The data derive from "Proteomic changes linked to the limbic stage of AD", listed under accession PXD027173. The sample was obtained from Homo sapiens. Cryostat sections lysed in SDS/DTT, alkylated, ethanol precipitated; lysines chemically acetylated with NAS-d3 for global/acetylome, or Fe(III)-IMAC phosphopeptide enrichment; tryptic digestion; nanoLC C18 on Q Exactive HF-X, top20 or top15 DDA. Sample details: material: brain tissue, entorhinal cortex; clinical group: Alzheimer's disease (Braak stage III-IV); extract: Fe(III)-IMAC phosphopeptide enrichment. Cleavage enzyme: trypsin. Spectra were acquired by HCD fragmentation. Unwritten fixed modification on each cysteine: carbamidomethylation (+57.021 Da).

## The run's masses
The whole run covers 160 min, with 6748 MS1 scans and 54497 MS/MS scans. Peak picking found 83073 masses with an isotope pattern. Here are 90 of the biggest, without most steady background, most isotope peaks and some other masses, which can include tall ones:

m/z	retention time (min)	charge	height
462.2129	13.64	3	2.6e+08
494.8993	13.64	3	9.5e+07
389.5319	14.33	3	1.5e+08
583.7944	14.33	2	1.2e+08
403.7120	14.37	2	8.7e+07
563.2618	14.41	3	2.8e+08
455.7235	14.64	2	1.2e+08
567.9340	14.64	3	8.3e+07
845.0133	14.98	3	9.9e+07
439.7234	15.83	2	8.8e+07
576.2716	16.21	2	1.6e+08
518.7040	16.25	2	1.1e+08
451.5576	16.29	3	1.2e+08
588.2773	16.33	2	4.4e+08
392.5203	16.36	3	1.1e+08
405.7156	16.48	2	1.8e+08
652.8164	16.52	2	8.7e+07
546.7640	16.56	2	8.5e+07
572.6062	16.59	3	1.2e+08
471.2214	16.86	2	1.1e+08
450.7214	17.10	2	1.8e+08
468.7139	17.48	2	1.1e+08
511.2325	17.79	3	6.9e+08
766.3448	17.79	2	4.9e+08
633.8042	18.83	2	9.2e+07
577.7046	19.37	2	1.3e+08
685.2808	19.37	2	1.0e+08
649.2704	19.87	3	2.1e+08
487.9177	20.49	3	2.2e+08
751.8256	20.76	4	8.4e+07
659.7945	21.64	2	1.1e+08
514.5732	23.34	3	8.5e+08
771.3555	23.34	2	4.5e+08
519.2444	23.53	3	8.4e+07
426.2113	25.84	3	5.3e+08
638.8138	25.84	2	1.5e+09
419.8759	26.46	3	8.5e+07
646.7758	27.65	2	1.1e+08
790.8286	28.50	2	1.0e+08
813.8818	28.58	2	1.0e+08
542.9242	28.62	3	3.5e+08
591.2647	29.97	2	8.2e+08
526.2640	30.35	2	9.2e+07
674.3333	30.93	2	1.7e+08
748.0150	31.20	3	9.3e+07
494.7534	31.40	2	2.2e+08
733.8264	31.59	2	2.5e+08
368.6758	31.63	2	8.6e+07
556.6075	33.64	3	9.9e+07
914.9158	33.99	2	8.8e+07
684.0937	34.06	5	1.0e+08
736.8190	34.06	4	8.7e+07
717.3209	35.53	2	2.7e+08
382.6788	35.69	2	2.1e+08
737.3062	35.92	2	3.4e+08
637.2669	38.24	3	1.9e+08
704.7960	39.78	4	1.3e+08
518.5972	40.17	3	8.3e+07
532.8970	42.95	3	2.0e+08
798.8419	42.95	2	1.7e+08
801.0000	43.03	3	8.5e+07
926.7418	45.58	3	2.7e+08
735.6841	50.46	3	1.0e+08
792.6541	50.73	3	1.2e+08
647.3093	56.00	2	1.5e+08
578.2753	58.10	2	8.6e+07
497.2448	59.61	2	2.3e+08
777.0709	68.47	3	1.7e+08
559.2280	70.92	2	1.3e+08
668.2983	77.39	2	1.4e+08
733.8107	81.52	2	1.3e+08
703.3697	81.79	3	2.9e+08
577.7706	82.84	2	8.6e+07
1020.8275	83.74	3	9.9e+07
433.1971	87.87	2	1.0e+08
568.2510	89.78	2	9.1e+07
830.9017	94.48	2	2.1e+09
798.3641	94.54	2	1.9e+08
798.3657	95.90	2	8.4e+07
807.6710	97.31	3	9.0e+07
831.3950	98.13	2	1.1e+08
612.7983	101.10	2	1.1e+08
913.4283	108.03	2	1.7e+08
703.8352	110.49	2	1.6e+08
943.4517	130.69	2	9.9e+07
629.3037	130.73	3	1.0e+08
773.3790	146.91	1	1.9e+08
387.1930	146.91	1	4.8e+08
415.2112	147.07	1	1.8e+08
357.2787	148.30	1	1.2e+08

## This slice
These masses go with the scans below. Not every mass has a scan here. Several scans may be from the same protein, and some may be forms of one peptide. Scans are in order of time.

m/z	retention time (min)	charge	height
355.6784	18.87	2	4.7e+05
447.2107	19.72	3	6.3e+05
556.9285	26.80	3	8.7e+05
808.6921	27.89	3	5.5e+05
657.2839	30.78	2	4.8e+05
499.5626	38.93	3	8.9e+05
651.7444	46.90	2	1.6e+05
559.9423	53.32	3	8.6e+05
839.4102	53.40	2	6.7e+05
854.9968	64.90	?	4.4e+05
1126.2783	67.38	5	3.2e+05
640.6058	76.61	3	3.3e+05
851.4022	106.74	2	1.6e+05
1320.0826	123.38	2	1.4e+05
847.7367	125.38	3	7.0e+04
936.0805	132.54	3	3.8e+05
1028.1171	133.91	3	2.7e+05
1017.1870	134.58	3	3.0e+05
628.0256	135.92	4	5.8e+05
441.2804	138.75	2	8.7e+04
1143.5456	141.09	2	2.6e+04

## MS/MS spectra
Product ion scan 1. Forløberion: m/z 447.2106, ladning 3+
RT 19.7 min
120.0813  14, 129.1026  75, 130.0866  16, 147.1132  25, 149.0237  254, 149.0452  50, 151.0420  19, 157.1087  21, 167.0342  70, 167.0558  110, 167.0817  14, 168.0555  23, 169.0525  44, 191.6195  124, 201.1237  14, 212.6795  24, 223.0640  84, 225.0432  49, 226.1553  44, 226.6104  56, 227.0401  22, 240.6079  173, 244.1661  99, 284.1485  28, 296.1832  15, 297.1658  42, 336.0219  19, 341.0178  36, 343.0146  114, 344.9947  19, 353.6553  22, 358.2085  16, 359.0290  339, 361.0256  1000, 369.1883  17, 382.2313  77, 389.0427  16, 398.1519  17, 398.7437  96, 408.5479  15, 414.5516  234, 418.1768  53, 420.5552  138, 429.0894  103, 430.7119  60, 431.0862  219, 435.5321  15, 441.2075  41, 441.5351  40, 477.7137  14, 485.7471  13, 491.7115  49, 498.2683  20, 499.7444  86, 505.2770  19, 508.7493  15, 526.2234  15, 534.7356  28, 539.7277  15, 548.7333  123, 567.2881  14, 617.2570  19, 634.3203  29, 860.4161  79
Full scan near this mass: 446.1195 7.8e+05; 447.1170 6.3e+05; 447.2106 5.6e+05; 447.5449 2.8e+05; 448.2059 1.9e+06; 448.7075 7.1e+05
Peptide call: RRS(ph)PEEFNPK 0.99
Fragment assignments:
120.0813  14 imm F, 129.1026  75 y1-H2O+, 130.0866  16 y1-NH3+, 147.1132  25 y1+, 149.0237  254 none, 149.0452  50 none, 151.0420  19 none, 157.1087  21 b2++, 167.0342  70 none, 167.0558  110 none, 167.0817  14 none, 168.0555  23 none, 169.0525  44 none, 191.6195  124 b3-H3PO4++, 201.1237  14 none, 212.6795  24 none, 223.0640  84 none, 225.0432  49 none, 226.1553  44 y2-H2O+, 226.6104  56 none, 227.0401  22 none, 240.6079  173 b3++, 244.1661  99 y2+, 284.1485  28 none, 296.1832  15 b2-NH3+, 297.1658  42 none, 336.0219  19 none, 341.0178  36 none, 343.0146  114 none, 344.9947  19 none, 353.6553  22 b5++, 358.2085  16 y3+, 359.0290  339 none, 361.0256  1000 none, 369.1883  17 b6-H3PO4++, 382.2313  77 b3-H3PO4+, 389.0427  16 none, 398.1519  17 none, 398.7437  96 none, 408.5479  15 none, 414.5516  234 prec-H3PO4+++, 418.1768  53 b6++, 420.5552  138 none, 429.0894  103 none, 430.7119  60 y7++, 431.0862  219 none, 435.5321  15 none, 441.2075  41 prec-H2O+++, 441.5351  40 prec-NH3+++, 477.7137  14 none, 485.7471  13 none, 491.7115  49 b7++, 498.2683  20 none, 499.7444  86 b8-H3PO4++, 505.2770  19 y4+, 508.7493  15 none, 526.2234  15 none, 534.7356  28 none, 539.7277  15 b8-H2O++, 548.7333  123 b8++, 567.2881  14 none, 617.2570  19 int(PEEFN), 634.3203  29 y5+, 860.4161  79 y7+

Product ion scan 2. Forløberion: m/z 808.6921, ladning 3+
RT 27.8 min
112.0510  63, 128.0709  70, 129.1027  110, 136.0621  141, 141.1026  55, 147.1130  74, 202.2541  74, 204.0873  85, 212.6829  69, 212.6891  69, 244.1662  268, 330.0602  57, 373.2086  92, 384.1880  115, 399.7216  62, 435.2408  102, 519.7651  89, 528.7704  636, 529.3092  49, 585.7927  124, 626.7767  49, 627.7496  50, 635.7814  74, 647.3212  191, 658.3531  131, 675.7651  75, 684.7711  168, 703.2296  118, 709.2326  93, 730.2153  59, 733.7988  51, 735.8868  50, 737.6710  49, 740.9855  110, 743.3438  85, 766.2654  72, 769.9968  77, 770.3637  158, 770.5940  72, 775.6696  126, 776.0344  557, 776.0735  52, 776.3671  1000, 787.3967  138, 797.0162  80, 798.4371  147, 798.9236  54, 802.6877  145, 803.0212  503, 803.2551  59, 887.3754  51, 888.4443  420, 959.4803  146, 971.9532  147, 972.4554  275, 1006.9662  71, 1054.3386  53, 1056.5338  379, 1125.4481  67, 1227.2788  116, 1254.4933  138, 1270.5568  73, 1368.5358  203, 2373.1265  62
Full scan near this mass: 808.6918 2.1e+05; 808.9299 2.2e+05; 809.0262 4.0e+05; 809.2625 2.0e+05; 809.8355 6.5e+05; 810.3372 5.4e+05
Peptide call: VSQS(ph)PSKDSEENPATEERPEK 0.80; or VS(ph)QSPSKDSEENPATEERPEK 0.15
The site of the modification is ambiguous.
Fragment assignments for the first candidate:
112.0510  63 none, 128.0709  70 none, 129.1027  110 y1-H2O+, 136.0621  141 none, 141.1026  55 none, 147.1130  74 y1+, 202.2541  74 none, 204.0873  85 none, 212.6829  69 none, 212.6891  69 none, 244.1662  268 none, 330.0602  57 none, 373.2086  92 y3+, 384.1880  115 b4-H3PO4+, 399.7216  62 none, 435.2408  102 none, 519.7651  89 y9-H2O++, 528.7704  636 y9++, 529.3092  49 y4+, 585.7927  124 y10++, 626.7767  49 none, 627.7496  50 b11++, 635.7814  74 b12-H3PO4++, 647.3212  191 none, 658.3531  131 y5+, 675.7651  75 b12-H2O++, 684.7711  168 b12++, 703.2296  118 none, 709.2326  93 none, 730.2153  59 none, 733.7988  51 none, 735.8868  50 none, 737.6710  49 none, 740.9855  110 none, 743.3438  85 none, 766.2654  72 none, 769.9968  77 none, 770.3637  158 y6-NH3+, 770.5940  72 none, 775.6696  126 y20+++, 776.0344  557 prec-H3PO4+++, 776.0735  52 none, 776.3671  1000 prec-H3PO4+++ 13C, 787.3967  138 y6+, 797.0162  80 none, 798.4371  147 none, 798.9236  54 none, 802.6877  145 prec-H2O+++, 803.0212  503 prec-NH3+++, 803.2551  59 none, 887.3754  51 none, 888.4443  420 y7+, 959.4803  146 y8+, 971.9532  147 y17++, 972.4554  275 y17++ 13C, 1006.9662  71 none, 1054.3386  53 none, 1056.5338  379 y9+, 1125.4481  67 b10+, 1227.2788  116 none, 1254.4933  138 b11+, 1270.5568  73 b12-H3PO4+, 1368.5358  203 b12+, 2373.1265  62 none

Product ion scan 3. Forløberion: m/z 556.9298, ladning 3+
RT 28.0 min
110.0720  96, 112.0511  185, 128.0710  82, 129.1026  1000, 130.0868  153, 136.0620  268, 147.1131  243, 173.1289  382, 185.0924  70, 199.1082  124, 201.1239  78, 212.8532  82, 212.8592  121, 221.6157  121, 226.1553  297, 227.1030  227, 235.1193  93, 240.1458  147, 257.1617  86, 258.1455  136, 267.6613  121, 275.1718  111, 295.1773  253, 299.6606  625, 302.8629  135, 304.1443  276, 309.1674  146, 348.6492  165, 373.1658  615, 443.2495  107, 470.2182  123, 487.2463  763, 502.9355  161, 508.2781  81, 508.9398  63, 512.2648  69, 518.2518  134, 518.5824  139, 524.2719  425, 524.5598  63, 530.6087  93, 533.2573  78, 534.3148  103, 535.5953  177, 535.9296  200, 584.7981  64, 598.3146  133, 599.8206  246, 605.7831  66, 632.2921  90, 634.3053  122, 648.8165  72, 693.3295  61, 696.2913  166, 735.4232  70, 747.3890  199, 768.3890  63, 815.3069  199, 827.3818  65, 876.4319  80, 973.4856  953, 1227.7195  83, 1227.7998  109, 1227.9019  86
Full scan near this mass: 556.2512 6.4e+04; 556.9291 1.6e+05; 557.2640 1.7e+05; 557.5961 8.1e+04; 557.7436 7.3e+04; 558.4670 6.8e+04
Peptide call: RM(ox)S(ph)PKPELTEEQK 0.99
Fragment assignments:
110.0720  96 none, 112.0511  185 none, 128.0710  82 none, 129.1026  1000 y1-H2O+, 130.0868  153 y1-NH3+, 136.0620  268 none, 147.1131  243 y1+, 173.1289  382 none, 185.0924  70 none, 199.1082  124 int(PE-CO), 201.1239  78 none, 212.8532  82 none, 212.8592  121 none, 221.6157  121 none, 226.1553  297 int(PK), 227.1030  227 int(PE), 235.1193  93 none, 240.1458  147 b2-CH4SO+, 257.1617  86 y2-H2O+, 258.1455  136 y2-NH3+, 267.6613  121 none, 275.1718  111 y2+, 295.1773  253 none, 299.6606  625 b5-H3PO4++, 302.8629  135 none, 304.1443  276 b2+, 309.1674  146 none, 348.6492  165 b5++, 373.1658  615 b3-H3PO4+, 443.2495  107 none, 470.2182  123 b4-H3PO4+, 487.2463  763 y8++, 502.9355  161 none, 508.2781  81 none, 508.9398  63 none, 512.2648  69 none, 518.2518  134 none, 518.5824  139 none, 524.2719  425 prec-H3PO4+++, 524.5598  63 none, 530.6087  93 none, 533.2573  78 y4+, 534.3148  103 none, 535.5953  177 prec-CH4SO+++, 535.9296  200 prec-CH4SO+++ 13C, 584.7981  64 none, 598.3146  133 b5-H3PO4+, 599.8206  246 y10++, 605.7831  66 none, 632.2921  90 b5-CH4SO+, 634.3053  122 y5+, 648.8165  72 b11-H3PO4++, 693.3295  61 none, 696.2913  166 b5+, 735.4232  70 none, 747.3890  199 y6+, 768.3890  63 none, 815.3069  199 none, 827.3818  65 none, 876.4319  80 y7+, 973.4856  953 y8+, 1227.7195  83 none, 1227.7998  109 none, 1227.9019  86 none

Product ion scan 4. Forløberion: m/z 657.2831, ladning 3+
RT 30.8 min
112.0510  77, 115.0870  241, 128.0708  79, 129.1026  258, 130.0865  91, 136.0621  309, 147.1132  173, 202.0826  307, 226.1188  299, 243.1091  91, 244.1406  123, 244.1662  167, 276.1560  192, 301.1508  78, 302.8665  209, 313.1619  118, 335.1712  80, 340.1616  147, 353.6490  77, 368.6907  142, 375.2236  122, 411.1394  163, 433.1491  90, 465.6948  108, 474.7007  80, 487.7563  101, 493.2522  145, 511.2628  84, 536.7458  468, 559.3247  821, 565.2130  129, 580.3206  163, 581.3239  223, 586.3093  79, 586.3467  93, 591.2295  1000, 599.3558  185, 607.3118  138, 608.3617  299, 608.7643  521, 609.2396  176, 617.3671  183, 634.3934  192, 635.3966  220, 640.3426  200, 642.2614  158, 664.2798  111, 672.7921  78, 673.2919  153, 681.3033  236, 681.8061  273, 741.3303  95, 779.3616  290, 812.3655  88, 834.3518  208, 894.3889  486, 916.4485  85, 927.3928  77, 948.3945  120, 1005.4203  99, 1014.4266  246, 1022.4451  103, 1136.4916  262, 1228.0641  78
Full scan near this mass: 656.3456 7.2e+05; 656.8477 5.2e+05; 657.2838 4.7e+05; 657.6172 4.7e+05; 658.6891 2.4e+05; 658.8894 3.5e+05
Peptide call: SRS(ph)PTPQNQDGDTMVEK 0.98
Fragment assignments:
112.0510  77 none, 115.0870  241 none, 128.0708  79 none, 129.1026  258 y1-H2O+, 130.0865  91 y1-NH3+, 136.0621  309 none, 147.1132  173 y1+, 202.0826  307 none, 226.1188  299 none, 243.1091  91 none, 244.1406  123 b2+, 244.1662  167 none, 276.1560  192 y2+, 301.1508  78 none, 302.8665  209 none, 313.1619  118 b3-H3PO4+, 335.1712  80 none, 340.1616  147 int(PQN), 353.6490  77 b6++, 368.6907  142 b7-H3PO4++, 375.2236  122 y3+, 411.1394  163 b3+, 433.1491  90 none, 465.6948  108 b8-H2O++, 474.7007  80 b8++, 487.7563  101 none, 493.2522  145 none, 511.2628  84 b5-H3PO4+, 536.7458  468 none, 559.3247  821 none, 565.2130  129 none, 580.3206  163 none, 581.3239  223 none, 586.3093  79 none, 586.3467  93 none, 591.2295  1000 b5-H2O+, 599.3558  185 none, 607.3118  138 y5+, 608.3617  299 none, 608.7643  521 none, 609.2396  176 b5+, 617.3671  183 none, 634.3934  192 none, 635.3966  220 none, 640.3426  200 none, 642.2614  158 none, 664.2798  111 none, 672.7921  78 y12-NH3++, 673.2919  153 none, 681.3033  236 y12++, 681.8061  273 y12++ 13C, 741.3303  95 none, 779.3616  290 y7+, 812.3655  88 none, 834.3518  208 b7+, 894.3889  486 y8+, 916.4485  85 none, 927.3928  77 none, 948.3945  120 b8+, 1005.4203  99 y9-NH3+, 1014.4266  246 none, 1022.4451  103 y9+, 1136.4916  262 y10+, 1228.0641  78 none

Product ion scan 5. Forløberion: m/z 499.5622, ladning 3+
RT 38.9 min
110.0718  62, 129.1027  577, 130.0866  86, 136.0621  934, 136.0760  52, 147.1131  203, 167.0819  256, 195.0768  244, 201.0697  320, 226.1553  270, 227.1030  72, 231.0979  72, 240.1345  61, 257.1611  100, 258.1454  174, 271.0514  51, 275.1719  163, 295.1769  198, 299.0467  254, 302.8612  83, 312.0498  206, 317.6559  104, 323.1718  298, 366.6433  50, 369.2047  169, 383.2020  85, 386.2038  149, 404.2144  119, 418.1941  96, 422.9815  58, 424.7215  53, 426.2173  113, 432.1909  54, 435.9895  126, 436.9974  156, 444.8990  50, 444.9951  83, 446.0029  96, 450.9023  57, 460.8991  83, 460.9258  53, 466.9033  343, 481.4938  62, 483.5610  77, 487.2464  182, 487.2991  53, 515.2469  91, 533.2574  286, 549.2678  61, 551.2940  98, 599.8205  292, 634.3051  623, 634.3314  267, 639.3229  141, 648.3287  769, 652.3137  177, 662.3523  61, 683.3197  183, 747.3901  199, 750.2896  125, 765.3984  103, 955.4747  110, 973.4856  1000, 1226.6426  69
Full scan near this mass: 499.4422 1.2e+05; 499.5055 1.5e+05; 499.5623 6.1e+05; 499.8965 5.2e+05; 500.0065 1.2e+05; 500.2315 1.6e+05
Compared with scan 3, this peptide measures about 172.10 Da lighter. The peaks in common include scan 3's y1+, y2+, y4+, y5+, y6+, y8+, y8++ and y10++.
Peptide call: MS(ph)PKPELTEEQK 0.99
Fragment assignments:
110.0718  62 none, 129.1027  577 y1-H2O+, 130.0866  86 y1-NH3+, 136.0621  934 none, 136.0760  52 none, 147.1131  203 y1+, 167.0819  256 none, 195.0768  244 none, 201.0697  320 b2-H3PO4+, 226.1553  270 int(PK), 227.1030  72 int(PE), 231.0979  72 int(TE), 240.1345  61 none, 257.1611  100 y2-H2O+, 258.1454  174 y2-NH3+, 271.0514  51 a2+, 275.1719  163 y2+, 295.1769  198 none, 299.0467  254 b2+, 302.8612  83 none, 312.0498  206 none, 317.6559  104 y5++, 323.1718  298 none, 366.6433  50 b6-H2O++, 369.2047  169 none, 383.2020  85 b7-H3PO4++, 386.2038  149 y3-H2O+, 404.2144  119 y3+, 418.1941  96 none, 422.9815  58 none, 424.7215  53 none, 426.2173  113 b4-H3PO4+, 432.1909  54 b7++, 435.9895  126 none, 436.9974  156 none, 444.8990  50 none, 444.9951  83 none, 446.0029  96 none, 450.9023  57 none, 460.8991  83 none, 460.9258  53 none, 466.9033  343 prec-H3PO4+++, 481.4938  62 none, 483.5610  77 none, 487.2464  182 y8++, 487.2991  53 none, 515.2469  91 y4-H2O+, 533.2574  286 y4+, 549.2678  61 none, 551.2940  98 y9++, 599.8205  292 y10++, 634.3051  623 y5+, 634.3314  267 y11-H3PO4++, 639.3229  141 none, 648.3287  769 none, 652.3137  177 b6-H3PO4+, 662.3523  61 none, 683.3197  183 y11++, 747.3901  199 y6+, 750.2896  125 b6+, 765.3984  103 b7-H3PO4+, 955.4747  110 y8-H2O+, 973.4856  1000 y8+, 1226.6426  69 none

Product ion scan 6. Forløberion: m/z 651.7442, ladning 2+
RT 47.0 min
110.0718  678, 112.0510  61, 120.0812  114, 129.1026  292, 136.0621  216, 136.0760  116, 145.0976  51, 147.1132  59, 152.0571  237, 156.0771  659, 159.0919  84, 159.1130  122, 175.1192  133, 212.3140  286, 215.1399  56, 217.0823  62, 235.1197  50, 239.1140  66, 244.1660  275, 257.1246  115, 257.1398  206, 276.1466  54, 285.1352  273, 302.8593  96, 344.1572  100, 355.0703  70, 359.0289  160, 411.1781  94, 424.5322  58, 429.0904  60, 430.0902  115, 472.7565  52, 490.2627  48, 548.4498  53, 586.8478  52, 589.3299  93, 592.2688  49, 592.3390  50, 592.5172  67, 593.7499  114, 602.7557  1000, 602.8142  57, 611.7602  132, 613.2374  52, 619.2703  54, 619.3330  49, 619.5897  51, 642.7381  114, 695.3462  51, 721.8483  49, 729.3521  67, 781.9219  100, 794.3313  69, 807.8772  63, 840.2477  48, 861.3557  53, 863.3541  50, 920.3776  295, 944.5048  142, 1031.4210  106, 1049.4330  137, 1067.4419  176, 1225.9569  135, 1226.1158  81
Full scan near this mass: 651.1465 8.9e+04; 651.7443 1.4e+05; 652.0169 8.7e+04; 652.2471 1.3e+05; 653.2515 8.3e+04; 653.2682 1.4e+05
Peptide call: HFGS(ph)SDTFSTH 0.90; or HFGSS(ph)DTFSTH 0.05
The site of the modification is ambiguous.
Fragment assignments for the first candidate:
110.0718  678 imm H, 112.0510  61 none, 120.0812  114 imm F, 129.1026  292 none, 136.0621  216 none, 136.0760  116 none, 145.0976  51 none, 147.1132  59 none, 152.0571  237 none, 156.0771  659 y1+, 159.0919  84 none, 159.1130  122 none, 175.1192  133 none, 212.3140  286 none, 215.1399  56 none, 217.0823  62 int(DT), 235.1197  50 none, 239.1140  66 y2-H2O+, 244.1660  275 none, 257.1246  115 y2+, 257.1398  206 a2+, 276.1466  54 none, 285.1352  273 b2+, 302.8593  96 none, 344.1572  100 y3+, 355.0703  70 none, 359.0289  160 none, 411.1781  94 b4-H3PO4+, 424.5322  58 none, 429.0904  60 none, 430.0902  115 none, 472.7565  52 none, 490.2627  48 none, 548.4498  53 none, 586.8478  52 none, 589.3299  93 none, 592.2688  49 y5+, 592.3390  50 none, 592.5172  67 none, 593.7499  114 none, 602.7557  1000 prec-H3PO4++, 602.8142  57 none, 611.7602  132 none, 613.2374  52 b6-H3PO4+, 619.2703  54 none, 619.3330  49 none, 619.5897  51 none, 642.7381  114 prec-H2O++, 695.3462  51 none, 721.8483  49 none, 729.3521  67 none, 781.9219  100 none, 794.3313  69 y7+, 807.8772  63 none, 840.2477  48 none, 861.3557  53 b8-H3PO4+, 863.3541  50 y8-H3PO4+, 920.3776  295 y9-H3PO4+, 944.5048  142 none, 1031.4210  106 none, 1049.4330  137 b10-H3PO4+, 1067.4419  176 y10-H3PO4+, 1225.9569  135 none, 1226.1158  81 none

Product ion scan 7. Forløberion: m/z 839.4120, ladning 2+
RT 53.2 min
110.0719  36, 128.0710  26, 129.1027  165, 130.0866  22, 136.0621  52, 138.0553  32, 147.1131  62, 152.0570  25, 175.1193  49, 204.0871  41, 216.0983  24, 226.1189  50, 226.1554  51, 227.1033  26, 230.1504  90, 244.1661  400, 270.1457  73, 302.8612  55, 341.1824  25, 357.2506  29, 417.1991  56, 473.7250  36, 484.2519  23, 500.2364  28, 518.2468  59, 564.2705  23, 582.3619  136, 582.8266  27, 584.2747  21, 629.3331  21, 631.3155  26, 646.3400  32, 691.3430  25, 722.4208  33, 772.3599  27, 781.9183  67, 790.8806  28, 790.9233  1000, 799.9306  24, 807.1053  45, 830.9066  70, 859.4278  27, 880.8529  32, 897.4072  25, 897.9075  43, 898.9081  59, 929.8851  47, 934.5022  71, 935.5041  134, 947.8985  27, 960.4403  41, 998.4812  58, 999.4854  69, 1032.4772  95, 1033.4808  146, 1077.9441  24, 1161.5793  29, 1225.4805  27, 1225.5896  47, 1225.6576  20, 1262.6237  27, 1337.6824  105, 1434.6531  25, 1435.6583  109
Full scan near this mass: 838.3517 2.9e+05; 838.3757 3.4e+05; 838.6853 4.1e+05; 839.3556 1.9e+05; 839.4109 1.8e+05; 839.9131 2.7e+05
Peptide call: SSIETKPDAS(ph)PQLPK 0.99
Fragment assignments:
110.0719  36 none, 128.0710  26 none, 129.1027  165 y1-H2O+, 130.0866  22 y1-NH3+, 136.0621  52 none, 138.0553  32 none, 147.1131  62 y1+, 152.0570  25 none, 175.1193  49 none, 204.0871  41 none, 216.0983  24 none, 226.1189  50 none, 226.1554  51 y2-H2O+, 227.1033  26 none, 230.1504  90 none, 244.1661  400 y2+, 270.1457  73 b3-H2O+, 302.8612  55 none, 341.1824  25 int(KPD), 357.2506  29 y3+, 417.1991  56 b4+, 473.7250  36 none, 484.2519  23 none, 500.2364  28 b5-H2O+, 518.2468  59 b5+, 564.2705  23 none, 582.3619  136 y5+, 582.8266  27 none, 584.2747  21 none, 629.3331  21 none, 631.3155  26 y11++, 646.3400  32 b6+, 691.3430  25 none, 722.4208  33 y7-H3PO4+, 772.3599  27 none, 781.9183  67 none, 790.8806  28 none, 790.9233  1000 none, 799.9306  24 none, 807.1053  45 none, 830.9066  70 none, 859.4278  27 none, 880.8529  32 none, 897.4072  25 none, 897.9075  43 none, 898.9081  59 none, 929.8851  47 none, 934.5022  71 y9-H3PO4+, 935.5041  134 none, 947.8985  27 none, 960.4403  41 none, 998.4812  58 b10-H3PO4+, 999.4854  69 b10-H3PO4+ 13C, 1032.4772  95 y9+, 1033.4808  146 none, 1077.9441  24 none, 1161.5793  29 none, 1225.4805  27 none, 1225.5896  47 none, 1225.6576  20 none, 1262.6237  27 none, 1337.6824  105 none, 1434.6531  25 b13+, 1435.6583  109 none

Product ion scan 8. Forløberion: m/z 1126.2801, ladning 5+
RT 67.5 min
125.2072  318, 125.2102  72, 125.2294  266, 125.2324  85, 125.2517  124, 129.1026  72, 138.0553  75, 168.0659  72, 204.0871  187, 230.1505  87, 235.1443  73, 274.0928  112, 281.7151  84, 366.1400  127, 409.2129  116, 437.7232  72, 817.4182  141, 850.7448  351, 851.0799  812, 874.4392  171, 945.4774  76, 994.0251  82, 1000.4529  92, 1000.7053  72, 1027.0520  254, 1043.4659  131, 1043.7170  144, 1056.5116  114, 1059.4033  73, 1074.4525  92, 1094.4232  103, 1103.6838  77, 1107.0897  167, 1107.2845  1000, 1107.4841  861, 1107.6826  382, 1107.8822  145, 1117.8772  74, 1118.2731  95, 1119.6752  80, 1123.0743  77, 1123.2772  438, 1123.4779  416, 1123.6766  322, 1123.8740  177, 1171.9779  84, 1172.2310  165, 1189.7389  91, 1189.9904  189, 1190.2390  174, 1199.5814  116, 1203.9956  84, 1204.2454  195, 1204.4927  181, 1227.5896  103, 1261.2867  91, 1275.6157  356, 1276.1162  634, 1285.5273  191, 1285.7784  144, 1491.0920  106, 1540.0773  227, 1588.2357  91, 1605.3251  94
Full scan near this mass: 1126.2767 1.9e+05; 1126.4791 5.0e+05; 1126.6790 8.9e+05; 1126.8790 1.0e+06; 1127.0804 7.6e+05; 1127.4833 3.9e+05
Peptide call: no confident match

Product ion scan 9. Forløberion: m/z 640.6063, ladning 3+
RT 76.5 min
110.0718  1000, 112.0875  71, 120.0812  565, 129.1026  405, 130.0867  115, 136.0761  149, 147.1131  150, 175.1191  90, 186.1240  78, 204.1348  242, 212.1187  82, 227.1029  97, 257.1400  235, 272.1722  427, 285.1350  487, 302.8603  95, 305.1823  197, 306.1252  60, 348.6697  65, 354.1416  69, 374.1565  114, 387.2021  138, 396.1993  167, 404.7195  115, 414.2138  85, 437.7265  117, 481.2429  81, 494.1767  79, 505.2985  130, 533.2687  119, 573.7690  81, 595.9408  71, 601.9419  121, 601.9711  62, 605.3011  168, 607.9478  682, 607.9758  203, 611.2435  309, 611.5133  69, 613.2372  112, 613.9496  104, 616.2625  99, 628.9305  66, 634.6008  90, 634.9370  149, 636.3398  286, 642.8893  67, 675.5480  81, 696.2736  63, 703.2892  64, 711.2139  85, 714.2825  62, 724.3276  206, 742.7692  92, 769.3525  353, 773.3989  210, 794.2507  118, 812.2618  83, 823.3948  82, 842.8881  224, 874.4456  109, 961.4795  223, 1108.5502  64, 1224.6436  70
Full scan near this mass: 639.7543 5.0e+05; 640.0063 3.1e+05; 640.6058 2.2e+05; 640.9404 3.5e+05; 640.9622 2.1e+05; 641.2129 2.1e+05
Relative to scan 6, the neutral mass is about 617.32 Da heavier. Shared peaks include that scan's b2+. Moved by the same mass: scan 6's y1+ to 773.3989 (y7+ here), y2+ to 874.4456 (y8+ here), y3+ to 961.4795 (y9+ here).
Peptide call: HFGS(ph)SDTFSTHMSLTGK 0.65; or HFGSS(ph)DTFSTHMSLTGK 0.35
The site of the modification is ambiguous.
Fragment assignments for the first candidate:
110.0718  1000 imm H, 112.0875  71 none, 120.0812  565 imm F, 129.1026  405 y1-H2O+, 130.0867  115 y1-NH3+, 136.0761  149 none, 147.1131  150 y1+, 175.1191  90 none, 186.1240  78 y2-H2O+, 204.1348  242 y2+, 212.1187  82 none, 227.1029  97 none, 257.1400  235 a2+, 272.1722  427 none, 285.1350  487 b2+, 302.8603  95 none, 305.1823  197 y3+, 306.1252  60 none, 348.6697  65 none, 354.1416  69 none, 374.1565  114 none, 387.2021  138 y7++, 396.1993  167 none, 404.7195  115 none, 414.2138  85 none, 437.7265  117 y8++, 481.2429  81 y9++, 494.1767  79 none, 505.2985  130 y5+, 533.2687  119 none, 573.7690  81 none, 595.9408  71 none, 601.9419  121 none, 601.9711  62 none, 605.3011  168 y11++, 607.9478  682 prec-H3PO4+++, 607.9758  203 none, 611.2435  309 none, 611.5133  69 none, 613.2372  112 b6-H3PO4+, 613.9496  104 none, 616.2625  99 none, 628.9305  66 none, 634.6008  90 prec-H2O+++, 634.9370  149 prec-H2O+++ 13C, 636.3398  286 y6+, 642.8893  67 none, 675.5480  81 none, 696.2736  63 none, 703.2892  64 none, 711.2139  85 b6+, 714.2825  62 b7-H3PO4+, 724.3276  206 none, 742.7692  92 b13-H2O++, 769.3525  353 y15-H3PO4++, 773.3989  210 y7+, 794.2507  118 b7-H2O+, 812.2618  83 b7+, 823.3948  82 none, 842.8881  224 y16-H3PO4++, 874.4456  109 y8+, 961.4795  223 y9+, 1108.5502  64 y10+, 1224.6436  70 none

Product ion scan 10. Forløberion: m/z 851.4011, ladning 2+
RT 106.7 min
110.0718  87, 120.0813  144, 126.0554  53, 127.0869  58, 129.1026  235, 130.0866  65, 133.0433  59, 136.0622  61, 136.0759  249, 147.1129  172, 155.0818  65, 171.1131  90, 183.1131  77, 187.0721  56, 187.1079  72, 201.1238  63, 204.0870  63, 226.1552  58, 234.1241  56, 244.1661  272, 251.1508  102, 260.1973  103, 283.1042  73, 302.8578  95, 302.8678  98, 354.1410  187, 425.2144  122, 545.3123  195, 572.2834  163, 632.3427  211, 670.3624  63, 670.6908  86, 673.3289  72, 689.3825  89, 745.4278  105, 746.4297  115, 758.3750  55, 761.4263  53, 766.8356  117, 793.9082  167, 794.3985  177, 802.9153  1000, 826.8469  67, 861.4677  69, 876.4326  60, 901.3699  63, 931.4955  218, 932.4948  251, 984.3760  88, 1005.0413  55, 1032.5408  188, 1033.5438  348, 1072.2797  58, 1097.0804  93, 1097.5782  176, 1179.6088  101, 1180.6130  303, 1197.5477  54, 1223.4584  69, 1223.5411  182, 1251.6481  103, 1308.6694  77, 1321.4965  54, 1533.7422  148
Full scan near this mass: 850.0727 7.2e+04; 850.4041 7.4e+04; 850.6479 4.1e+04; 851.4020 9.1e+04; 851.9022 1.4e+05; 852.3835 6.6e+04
Peptide call: VT(ph)NGAFTGEISPGMIK 0.99
Fragment assignments:
110.0718  87 none, 120.0813  144 imm F, 126.0554  53 none, 127.0869  58 none, 129.1026  235 y1-H2O+, 130.0866  65 y1-NH3+, 133.0433  59 none, 136.0622  61 none, 136.0759  249 none, 147.1129  172 y1+, 155.0818  65 none, 171.1131  90 none, 183.1131  77 b2-H3PO4+, 187.0721  56 none, 187.1079  72 none, 201.1238  63 none, 204.0870  63 none, 226.1552  58 none, 234.1241  56 none, 244.1661  272 none, 251.1508  102 none, 260.1973  103 y2+, 283.1042  73 none, 302.8578  95 none, 302.8678  98 none, 354.1410  187 none, 425.2144  122 b5-H3PO4+, 545.3123  195 y5+, 572.2834  163 b6-H3PO4+, 632.3427  211 y6+, 670.3624  63 none, 670.6908  86 none, 673.3289  72 b7-H3PO4+, 689.3825  89 none, 745.4278  105 y7+, 746.4297  115 none, 758.3750  55 none, 761.4263  53 none, 766.8356  117 none, 793.9082  167 none, 794.3985  177 none, 802.9153  1000 none, 826.8469  67 none, 861.4677  69 none, 876.4326  60 none, 901.3699  63 none, 931.4955  218 y9+, 932.4948  251 y9+ 13C, 984.3760  88 none, 1005.0413  55 none, 1032.5408  188 y10+, 1033.5438  348 none, 1072.2797  58 none, 1097.0804  93 none, 1097.5782  176 none, 1179.6088  101 y11+, 1180.6130  303 none, 1197.5477  54 none, 1223.4584  69 none, 1223.5411  182 none, 1251.6481  103 none, 1308.6694  77 none, 1321.4965  54 none, 1533.7422  148 none

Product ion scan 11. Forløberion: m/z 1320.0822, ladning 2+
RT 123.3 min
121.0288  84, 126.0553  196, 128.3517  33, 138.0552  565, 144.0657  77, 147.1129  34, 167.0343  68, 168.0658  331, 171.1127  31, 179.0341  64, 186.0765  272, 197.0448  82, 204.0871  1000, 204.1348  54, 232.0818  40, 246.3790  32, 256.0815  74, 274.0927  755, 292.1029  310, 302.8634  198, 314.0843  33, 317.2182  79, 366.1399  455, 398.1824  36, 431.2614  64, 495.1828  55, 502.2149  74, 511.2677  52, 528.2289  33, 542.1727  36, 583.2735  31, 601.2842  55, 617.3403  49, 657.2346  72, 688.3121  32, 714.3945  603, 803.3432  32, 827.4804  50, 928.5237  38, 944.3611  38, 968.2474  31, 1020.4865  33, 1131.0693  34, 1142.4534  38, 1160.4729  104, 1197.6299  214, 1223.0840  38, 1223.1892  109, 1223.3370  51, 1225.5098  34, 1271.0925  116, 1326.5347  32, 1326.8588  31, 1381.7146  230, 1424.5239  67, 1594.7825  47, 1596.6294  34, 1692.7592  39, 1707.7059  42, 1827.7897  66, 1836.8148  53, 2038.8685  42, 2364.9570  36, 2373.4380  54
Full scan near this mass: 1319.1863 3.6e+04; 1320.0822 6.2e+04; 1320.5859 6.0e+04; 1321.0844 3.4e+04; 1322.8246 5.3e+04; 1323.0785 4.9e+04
Peptide call: AVSEDVSN(deam)GSS(ph)GSPSPGDTLPWNLGK 0.90
Fragment assignments:
121.0288  84 none, 126.0553  196 none, 128.3517  33 none, 138.0552  565 none, 144.0657  77 none, 147.1129  34 y1+, 167.0343  68 none, 168.0658  331 none, 171.1127  31 b2+, 179.0341  64 none, 186.0765  272 none, 197.0448  82 none, 204.0871  1000 none, 204.1348  54 y2+, 232.0818  40 none, 246.3790  32 none, 256.0815  74 none, 274.0927  755 none, 292.1029  310 none, 302.8634  198 none, 314.0843  33 none, 317.2182  79 y3+, 366.1399  455 none, 398.1824  36 int(PWN), 431.2614  64 y4+, 495.1828  55 none, 502.2149  74 b5+, 511.2677  52 int(LPWN), 528.2289  33 none, 542.1727  36 none, 583.2735  31 b6-H2O+, 601.2842  55 b6+, 617.3403  49 y5+, 657.2346  72 none, 688.3121  32 b7+, 714.3945  603 y6+, 803.3432  32 b8+, 827.4804  50 y7+, 928.5237  38 y8+, 944.3611  38 none, 968.2474  31 none, 1020.4865  33 y21-H3PO4++, 1131.0693  34 none, 1142.4534  38 none, 1160.4729  104 b13-H3PO4+, 1197.6299  214 y11+, 1223.0840  38 none, 1223.1892  109 none, 1223.3370  51 none, 1225.5098  34 none, 1271.0925  116 prec-H3PO4++, 1326.5347  32 none, 1326.8588  31 none, 1381.7146  230 y13+, 1424.5239  67 b15-H2O+, 1594.7825  47 y16-H3PO4+, 1596.6294  34 none, 1692.7592  39 y16+, 1707.7059  42 none, 1827.7897  66 b20-H3PO4+, 1836.8148  53 y18+, 2038.8685  42 y20+, 2364.9570  36 none, 2373.4380  54 none

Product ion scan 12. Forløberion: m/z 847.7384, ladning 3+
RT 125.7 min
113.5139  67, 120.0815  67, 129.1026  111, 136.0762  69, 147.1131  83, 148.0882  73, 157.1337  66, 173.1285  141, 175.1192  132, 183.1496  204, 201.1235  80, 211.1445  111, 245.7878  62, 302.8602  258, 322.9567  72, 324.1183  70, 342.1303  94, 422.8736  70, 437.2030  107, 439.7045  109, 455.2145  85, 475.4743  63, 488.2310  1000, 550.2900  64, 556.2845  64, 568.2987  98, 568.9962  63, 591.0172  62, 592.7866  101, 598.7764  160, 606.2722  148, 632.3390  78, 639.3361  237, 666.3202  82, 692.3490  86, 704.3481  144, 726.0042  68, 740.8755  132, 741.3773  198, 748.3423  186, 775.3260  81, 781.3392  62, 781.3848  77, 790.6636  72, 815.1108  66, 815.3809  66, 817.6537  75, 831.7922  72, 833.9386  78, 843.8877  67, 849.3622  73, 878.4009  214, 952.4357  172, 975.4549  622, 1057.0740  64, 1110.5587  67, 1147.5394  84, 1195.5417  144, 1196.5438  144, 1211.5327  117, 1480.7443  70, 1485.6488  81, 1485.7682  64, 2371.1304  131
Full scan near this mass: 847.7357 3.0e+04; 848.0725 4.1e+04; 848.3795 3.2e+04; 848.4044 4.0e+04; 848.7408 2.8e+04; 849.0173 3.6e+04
Peptide call: EDPILAPS(ph)GTPPPTIPPDETFGGR 0.45; or EDPILAPSGT(ph)PPPTIPPDETFGGR 0.45
The site of the modification is ambiguous.
Fragment assignments for the first candidate:
113.5139  67 none, 120.0815  67 imm F, 129.1026  111 none, 136.0762  69 none, 147.1131  83 none, 148.0882  73 none, 157.1337  66 none, 173.1285  141 none, 175.1192  132 y1+, 183.1496  204 int(PI-CO), 201.1235  80 none, 211.1445  111 int(PI), 245.7878  62 none, 302.8602  258 none, 322.9567  72 none, 324.1183  70 b3-H2O+, 342.1303  94 b3+, 422.8736  70 none, 437.2030  107 b4-H2O+, 439.7045  109 y8++, 455.2145  85 b4+, 475.4743  63 none, 488.2310  1000 y9++, 550.2900  64 b5-H2O+, 556.2845  64 none, 568.2987  98 b5+, 568.9962  63 none, 591.0172  62 none, 592.7866  101 none, 598.7764  160 none, 606.2722  148 none, 632.3390  78 none, 639.3361  237 b6+, 666.3202  82 y6+, 692.3490  86 y13++, 704.3481  144 none, 726.0042  68 none, 740.8755  132 y14++, 741.3773  198 y14++ 13C, 748.3423  186 none, 775.3260  81 none, 781.3392  62 none, 781.3848  77 none, 790.6636  72 none, 815.1108  66 none, 815.3809  66 none, 817.6537  75 none, 831.7922  72 none, 833.9386  78 none, 843.8877  67 none, 849.3622  73 none, 878.4009  214 y8+, 952.4357  172 none, 975.4549  622 y9+, 1057.0740  64 none, 1110.5587  67 none, 1147.5394  84 none, 1195.5417  144 none, 1196.5438  144 none, 1211.5327  117 none, 1480.7443  70 y14+, 1485.6488  81 none, 1485.7682  64 none, 2371.1304  131 none

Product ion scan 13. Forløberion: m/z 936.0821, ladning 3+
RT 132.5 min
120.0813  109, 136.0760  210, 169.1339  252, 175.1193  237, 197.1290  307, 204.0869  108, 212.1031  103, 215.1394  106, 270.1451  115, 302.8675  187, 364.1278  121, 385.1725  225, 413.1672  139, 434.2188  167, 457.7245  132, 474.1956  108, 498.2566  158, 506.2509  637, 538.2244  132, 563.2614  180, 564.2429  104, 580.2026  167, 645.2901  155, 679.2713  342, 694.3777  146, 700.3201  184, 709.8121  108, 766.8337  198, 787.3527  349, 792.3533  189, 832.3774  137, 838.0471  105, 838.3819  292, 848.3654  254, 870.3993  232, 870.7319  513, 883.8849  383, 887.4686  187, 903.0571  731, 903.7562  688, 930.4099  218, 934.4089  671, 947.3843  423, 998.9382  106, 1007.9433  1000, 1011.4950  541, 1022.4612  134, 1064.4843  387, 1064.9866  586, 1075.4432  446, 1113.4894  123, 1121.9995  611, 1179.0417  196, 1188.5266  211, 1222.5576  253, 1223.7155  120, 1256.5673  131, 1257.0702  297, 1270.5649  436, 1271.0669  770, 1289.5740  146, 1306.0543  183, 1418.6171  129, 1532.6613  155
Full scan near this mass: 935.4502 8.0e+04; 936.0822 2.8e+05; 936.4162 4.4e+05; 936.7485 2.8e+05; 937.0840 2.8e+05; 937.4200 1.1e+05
Peptide call: VPS(ph)SLDIFTAYNETLQCSHECVR 0.80; or VPSS(ph)LDIFTAYNETLQCSHECVR 0.15
The site of the modification is ambiguous.
Fragment assignments for the first candidate:
120.0813  109 imm F, 136.0760  210 imm Y, 169.1339  252 a2+, 175.1193  237 y1+, 197.1290  307 b2+, 204.0869  108 none, 212.1031  103 none, 215.1394  106 int(TL), 270.1451  115 none, 302.8675  187 none, 364.1278  121 b3+, 385.1725  225 y6-H2O++, 413.1672  139 none, 434.2188  167 y3+, 457.7245  132 none, 474.1956  108 y7++, 498.2566  158 none, 506.2509  637 none, 538.2244  132 y8++, 563.2614  180 y4+, 564.2429  104 b5+, 580.2026  167 int(PS(ph)SLD), 645.2901  155 y10++, 679.2713  342 b6+, 694.3777  146 b7-H3PO4+, 700.3201  184 y5+, 709.8121  108 y11++, 766.8337  198 y12++, 787.3527  349 y6+, 792.3533  189 b7+, 832.3774  137 none, 838.0471  105 none, 838.3819  292 none, 848.3654  254 y13++, 870.3993  232 none, 870.7319  513 none, 883.8849  383 y14++, 887.4686  187 none, 903.0571  731 y22+++, 903.7562  688 none, 930.4099  218 prec-NH3+++, 934.4089  671 y15++, 947.3843  423 y7+, 998.9382  106 y16-H2O++, 1007.9433  1000 y16++, 1011.4950  541 none, 1022.4612  134 b9-H2O+, 1064.4843  387 y17++, 1064.9866  586 y17++ 13C, 1075.4432  446 y8+, 1113.4894  123 b19-H2O++, 1121.9995  611 y18++, 1179.0417  196 none, 1188.5266  211 y9+, 1222.5576  253 none, 1223.7155  120 none, 1256.5673  131 b11-H2O+, 1257.0702  297 none, 1270.5649  436 none, 1271.0669  770 none, 1289.5740  146 y10+, 1306.0543  183 none, 1418.6171  129 y11+, 1532.6613  155 y12+

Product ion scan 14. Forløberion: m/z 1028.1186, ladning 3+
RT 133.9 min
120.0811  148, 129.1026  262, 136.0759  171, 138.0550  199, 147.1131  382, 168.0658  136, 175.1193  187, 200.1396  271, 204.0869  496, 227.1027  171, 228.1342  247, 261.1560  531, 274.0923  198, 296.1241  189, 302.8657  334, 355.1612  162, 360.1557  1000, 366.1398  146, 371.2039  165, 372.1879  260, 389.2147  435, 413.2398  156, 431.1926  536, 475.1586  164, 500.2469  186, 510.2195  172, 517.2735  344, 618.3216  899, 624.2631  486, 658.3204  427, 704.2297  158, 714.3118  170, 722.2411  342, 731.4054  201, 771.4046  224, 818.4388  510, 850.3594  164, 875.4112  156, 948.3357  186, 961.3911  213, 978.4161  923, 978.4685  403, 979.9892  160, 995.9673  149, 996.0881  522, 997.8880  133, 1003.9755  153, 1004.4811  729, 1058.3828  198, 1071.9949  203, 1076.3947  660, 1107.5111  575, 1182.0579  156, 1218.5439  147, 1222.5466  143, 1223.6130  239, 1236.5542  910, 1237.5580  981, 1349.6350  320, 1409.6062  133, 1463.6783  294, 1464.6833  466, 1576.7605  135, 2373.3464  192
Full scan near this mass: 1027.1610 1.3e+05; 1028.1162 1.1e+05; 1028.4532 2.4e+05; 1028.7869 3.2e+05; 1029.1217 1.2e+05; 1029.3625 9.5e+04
Peptide call: T(ph)PDVDNPEQPFDALNIEECSLTQQNK 0.99
Fragment assignments:
120.0811  148 imm F, 129.1026  262 y1-H2O+, 136.0759  171 none, 138.0550  199 none, 147.1131  382 y1+, 168.0658  136 none, 175.1193  187 none, 200.1396  271 int(LN-CO), 204.0869  496 none, 227.1027  171 int(PE), 228.1342  247 int(LN), 261.1560  531 y2+, 274.0923  198 none, 296.1241  189 b3-H3PO4+, 302.8657  334 none, 355.1612  162 int(PEQ), 360.1557  1000 int(PFD), 366.1398  146 none, 371.2039  165 y3-H2O+, 372.1879  260 y3-NH3+, 389.2147  435 y3+, 413.2398  156 none, 431.1926  536 int(PFDA), 475.1586  164 b4-H2O+, 500.2469  186 y4-NH3+, 510.2195  172 b5-H3PO4+, 517.2735  344 y4+, 618.3216  899 y5+, 624.2631  486 b6-H3PO4+, 658.3204  427 int(PFDALN), 704.2297  158 b6-H2O+, 714.3118  170 int(PEQPFD), 722.2411  342 b6+, 731.4054  201 y6+, 771.4046  224 none, 818.4388  510 y7+, 850.3594  164 b8-H3PO4+, 875.4112  156 none, 948.3357  186 b8+, 961.3911  213 none, 978.4161  923 b9-H3PO4+, 978.4685  403 y8+, 979.9892  160 none, 995.9673  149 none, 996.0881  522 none, 997.8880  133 none, 1003.9755  153 y17++, 1004.4811  729 none, 1058.3828  198 b9-H2O+, 1071.9949  203 none, 1076.3947  660 b9+, 1107.5111  575 y9+, 1182.0579  156 none, 1218.5439  147 y10-H2O+, 1222.5466  143 b11-H3PO4+, 1223.6130  239 none, 1236.5542  910 y10+, 1237.5580  981 y10+ 13C, 1349.6350  320 y11+, 1409.6062  133 none, 1463.6783  294 y12+, 1464.6833  466 y12+ 13C, 1576.7605  135 y13+, 2373.3464  192 none

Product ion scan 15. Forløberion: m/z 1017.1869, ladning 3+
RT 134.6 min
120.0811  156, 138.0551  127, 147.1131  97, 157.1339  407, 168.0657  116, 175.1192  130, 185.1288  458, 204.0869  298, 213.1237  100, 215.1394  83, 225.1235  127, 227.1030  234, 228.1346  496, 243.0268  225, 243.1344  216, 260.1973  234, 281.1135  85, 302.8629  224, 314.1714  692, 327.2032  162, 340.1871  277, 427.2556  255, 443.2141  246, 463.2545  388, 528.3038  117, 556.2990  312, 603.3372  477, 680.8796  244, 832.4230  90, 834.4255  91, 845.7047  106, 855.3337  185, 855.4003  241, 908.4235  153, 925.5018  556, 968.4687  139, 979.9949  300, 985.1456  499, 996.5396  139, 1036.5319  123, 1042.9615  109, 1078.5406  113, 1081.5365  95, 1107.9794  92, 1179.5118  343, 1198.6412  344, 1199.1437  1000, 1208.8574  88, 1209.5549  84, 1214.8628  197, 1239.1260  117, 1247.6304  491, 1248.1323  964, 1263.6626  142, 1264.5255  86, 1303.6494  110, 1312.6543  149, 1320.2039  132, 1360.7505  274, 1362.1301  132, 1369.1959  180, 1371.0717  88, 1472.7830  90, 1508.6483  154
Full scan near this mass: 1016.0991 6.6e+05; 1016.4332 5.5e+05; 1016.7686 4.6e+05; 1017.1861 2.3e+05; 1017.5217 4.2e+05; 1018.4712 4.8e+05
Peptide call: ALELEPLELEGSLAGS(ph)PPGLAPPQPPPHR 0.85
Fragment assignments:
120.0811  156 none, 138.0551  127 none, 147.1131  97 none, 157.1339  407 a2+, 168.0657  116 none, 175.1192  130 y1+, 185.1288  458 b2+, 204.0869  298 none, 213.1237  100 none, 215.1394  83 none, 225.1235  127 none, 227.1030  234 none, 228.1346  496 none, 243.0268  225 none, 243.1344  216 none, 260.1973  234 none, 281.1135  85 none, 302.8629  224 none, 314.1714  692 b3+, 327.2032  162 none, 340.1871  277 int(LEP), 427.2556  255 b4+, 443.2141  246 none, 463.2545  388 y8++, 528.3038  117 a5+, 556.2990  312 b5+, 603.3372  477 y5+, 680.8796  244 y13++, 832.4230  90 none, 834.4255  91 none, 845.7047  106 none, 855.3337  185 none, 855.4003  241 none, 908.4235  153 none, 925.5018  556 y8+, 968.4687  139 none, 979.9949  300 none, 985.1456  499 none, 996.5396  139 y9+, 1036.5319  123 none, 1042.9615  109 none, 1078.5406  113 none, 1081.5365  95 none, 1107.9794  92 none, 1179.5118  343 none, 1198.6412  344 y24-H3PO4++, 1199.1437  1000 none, 1208.8574  88 none, 1209.5549  84 none, 1214.8628  197 none, 1239.1260  117 y24-NH3++, 1247.6304  491 y24++, 1248.1323  964 y24++ 13C, 1263.6626  142 none, 1264.5255  86 none, 1303.6494  110 y25-NH3++, 1312.6543  149 none, 1320.2039  132 none, 1360.7505  274 y13+, 1362.1301  132 none, 1369.1959  180 none, 1371.0717  88 none, 1472.7830  90 none, 1508.6483  154 none

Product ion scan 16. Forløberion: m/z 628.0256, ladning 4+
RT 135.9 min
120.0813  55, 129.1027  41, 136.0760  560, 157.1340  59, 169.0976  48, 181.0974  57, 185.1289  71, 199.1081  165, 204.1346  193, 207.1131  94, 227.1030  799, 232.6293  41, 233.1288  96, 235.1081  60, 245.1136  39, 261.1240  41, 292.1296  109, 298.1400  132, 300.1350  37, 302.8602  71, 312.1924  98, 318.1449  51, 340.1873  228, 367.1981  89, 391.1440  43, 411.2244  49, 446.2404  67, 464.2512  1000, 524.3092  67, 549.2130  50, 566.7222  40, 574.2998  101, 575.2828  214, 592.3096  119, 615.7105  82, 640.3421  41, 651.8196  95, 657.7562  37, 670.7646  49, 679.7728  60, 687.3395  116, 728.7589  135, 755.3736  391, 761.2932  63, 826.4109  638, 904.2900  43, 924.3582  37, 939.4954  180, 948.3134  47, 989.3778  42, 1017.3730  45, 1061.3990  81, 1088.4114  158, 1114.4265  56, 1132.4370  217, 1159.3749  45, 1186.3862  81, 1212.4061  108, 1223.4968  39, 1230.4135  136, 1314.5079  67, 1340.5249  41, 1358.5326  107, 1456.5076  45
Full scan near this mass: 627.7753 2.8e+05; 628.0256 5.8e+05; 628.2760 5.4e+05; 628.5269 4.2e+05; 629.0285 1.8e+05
Peptide call: no confident match

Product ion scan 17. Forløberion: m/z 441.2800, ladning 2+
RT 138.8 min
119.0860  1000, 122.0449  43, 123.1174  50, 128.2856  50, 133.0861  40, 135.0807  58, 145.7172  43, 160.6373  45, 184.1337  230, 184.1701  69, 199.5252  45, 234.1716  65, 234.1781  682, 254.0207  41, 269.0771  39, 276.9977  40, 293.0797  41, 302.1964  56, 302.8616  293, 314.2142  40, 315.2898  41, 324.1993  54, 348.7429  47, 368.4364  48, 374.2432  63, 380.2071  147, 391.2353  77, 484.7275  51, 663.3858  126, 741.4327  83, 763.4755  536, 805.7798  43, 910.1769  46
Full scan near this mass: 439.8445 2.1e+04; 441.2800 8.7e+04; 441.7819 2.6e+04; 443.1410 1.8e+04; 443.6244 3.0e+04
Peptide call: no reliable match

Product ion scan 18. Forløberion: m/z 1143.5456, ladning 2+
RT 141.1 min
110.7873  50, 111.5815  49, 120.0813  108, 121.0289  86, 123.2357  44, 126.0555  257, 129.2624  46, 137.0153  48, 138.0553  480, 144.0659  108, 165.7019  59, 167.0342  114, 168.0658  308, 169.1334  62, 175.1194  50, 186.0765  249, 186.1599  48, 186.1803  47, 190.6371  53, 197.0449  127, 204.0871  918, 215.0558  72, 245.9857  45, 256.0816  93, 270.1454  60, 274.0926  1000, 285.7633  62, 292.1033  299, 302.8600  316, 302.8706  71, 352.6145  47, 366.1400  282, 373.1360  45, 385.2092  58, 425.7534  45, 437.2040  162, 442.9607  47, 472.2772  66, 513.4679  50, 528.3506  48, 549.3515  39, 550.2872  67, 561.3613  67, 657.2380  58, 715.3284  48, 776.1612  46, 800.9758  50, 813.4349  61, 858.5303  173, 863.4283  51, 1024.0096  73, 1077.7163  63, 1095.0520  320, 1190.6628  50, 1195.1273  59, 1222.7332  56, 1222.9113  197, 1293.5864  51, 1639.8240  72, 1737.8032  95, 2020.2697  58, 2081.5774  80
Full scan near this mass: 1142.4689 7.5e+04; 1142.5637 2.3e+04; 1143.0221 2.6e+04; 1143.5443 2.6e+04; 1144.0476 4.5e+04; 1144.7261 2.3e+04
Peptide call: (pyro)-QEPVITDSY(ph)SGSTPSITSLIK 0.60; or (pyro)-QEPVITDS(ph)YSGSTPSITSLIK 0.15; or (pyro)-QEPVIT(ph)DSYSGSTPSITSLIK 0.05
The site of the modification is ambiguous.
Fragment assignments for the first candidate:
110.7873  50 none, 111.5815  49 none, 120.0813  108 none, 121.0289  86 none, 123.2357  44 none, 126.0555  257 none, 129.2624  46 none, 137.0153  48 none, 138.0553  480 none, 144.0659  108 none, 165.7019  59 none, 167.0342  114 none, 168.0658  308 none, 169.1334  62 none, 175.1194  50 none, 186.0765  249 none, 186.1599  48 none, 186.1803  47 none, 190.6371  53 none, 197.0449  127 none, 204.0871  918 none, 215.0558  72 none, 245.9857  45 none, 256.0816  93 none, 270.1454  60 none, 274.0926  1000 none, 285.7633  62 none, 292.1033  299 none, 302.8600  316 none, 302.8706  71 none, 352.6145  47 none, 366.1400  282 none, 373.1360  45 none, 385.2092  58 none, 425.7534  45 none, 437.2040  162 b4+, 442.9607  47 none, 472.2772  66 none, 513.4679  50 none, 528.3506  48 none, 549.3515  39 none, 550.2872  67 b5+, 561.3613  67 y5+, 657.2380  58 none, 715.3284  48 none, 776.1612  46 none, 800.9758  50 none, 813.4349  61 none, 858.5303  173 y8+, 863.4283  51 none, 1024.0096  73 none, 1077.7163  63 none, 1095.0520  320 none, 1190.6628  50 y12+, 1195.1273  59 none, 1222.7332  56 none, 1222.9113  197 none, 1293.5864  51 none, 1639.8240  72 none, 1737.8032  95 none, 2020.2697  58 none, 2081.5774  80 none

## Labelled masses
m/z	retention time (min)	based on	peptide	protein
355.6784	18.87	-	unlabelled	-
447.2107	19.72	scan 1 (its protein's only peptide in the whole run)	RRS(ph)PEEFNPK	TBC1D9 (rests on one peptide)
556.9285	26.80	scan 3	RM(ox)S(ph)PKPELTEEQK	CETN2
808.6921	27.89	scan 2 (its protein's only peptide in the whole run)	VSQS(ph)PSKDSEENPATEERPEK (site uncertain)	STX18 (rests on one peptide)
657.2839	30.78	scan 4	SRS(ph)PTPQNQDGDTMVEK	GRAMD1B
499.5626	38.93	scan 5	MS(ph)PKPELTEEQK	CETN2
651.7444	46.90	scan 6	HFGS(ph)SDTFSTH (site uncertain)	DMXL1
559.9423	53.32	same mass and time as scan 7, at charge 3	SSIETKPDAS(ph)PQLPK	GRAMD1B
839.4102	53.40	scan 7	SSIETKPDAS(ph)PQLPK	GRAMD1B
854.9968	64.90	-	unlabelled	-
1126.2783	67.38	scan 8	unlabelled	-
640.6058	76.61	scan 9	HFGS(ph)SDTFSTHMSLTGK (site uncertain)	DMXL1
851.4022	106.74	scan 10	VT(ph)NGAFTGEISPGMIK	TPI1
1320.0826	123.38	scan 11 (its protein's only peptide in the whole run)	AVSEDVSN(deam)GSS(ph)GSPSPGDTLPWNLGK	PLEC (or a close relative) (rests on one peptide)
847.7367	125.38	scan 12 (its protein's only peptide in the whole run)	EDPILAPS(ph)GTPPPTIPPDETFGGR (site uncertain)	PELP1 (rests on one peptide)
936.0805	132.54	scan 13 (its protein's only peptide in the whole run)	VPS(ph)SLDIFTAYNETLQCSHECVR (site uncertain)	AJAP1 (rests on one peptide)
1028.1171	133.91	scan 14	T(ph)PDVDNPEQPFDALNIEECSLTQQNK	DMXL1
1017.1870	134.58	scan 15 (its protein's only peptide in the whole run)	ALELEPLELEGSLAGS(ph)PPGLAPPQPPPHR	PRR7 (rests on one peptide)
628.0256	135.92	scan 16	unlabelled	-
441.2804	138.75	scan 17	unlabelled	-
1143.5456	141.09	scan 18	(pyro)-QEPVITDSY(ph)SGSTPSITSLIK (site uncertain)	DMXL1

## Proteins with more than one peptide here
- Scans 3 and 5: 2 peptides of Centrin-2 (CETN2, P41208). These scans cover residues 18-30 of its 172 residues.
- Scans 4 and 7: 2 peptides of Protein Aster-B (GRAMD1B, Q3KR37). These scans cover residues 28-44 and 265-279 of its 738 residues.
- Scans 6, 9, 14 and 18: 4 peptides of DmX-like protein 1 (DMXL1, Q9Y485). These scans cover residues 663-688, 1247-1267 and 1827-1843 of its 3027 residues.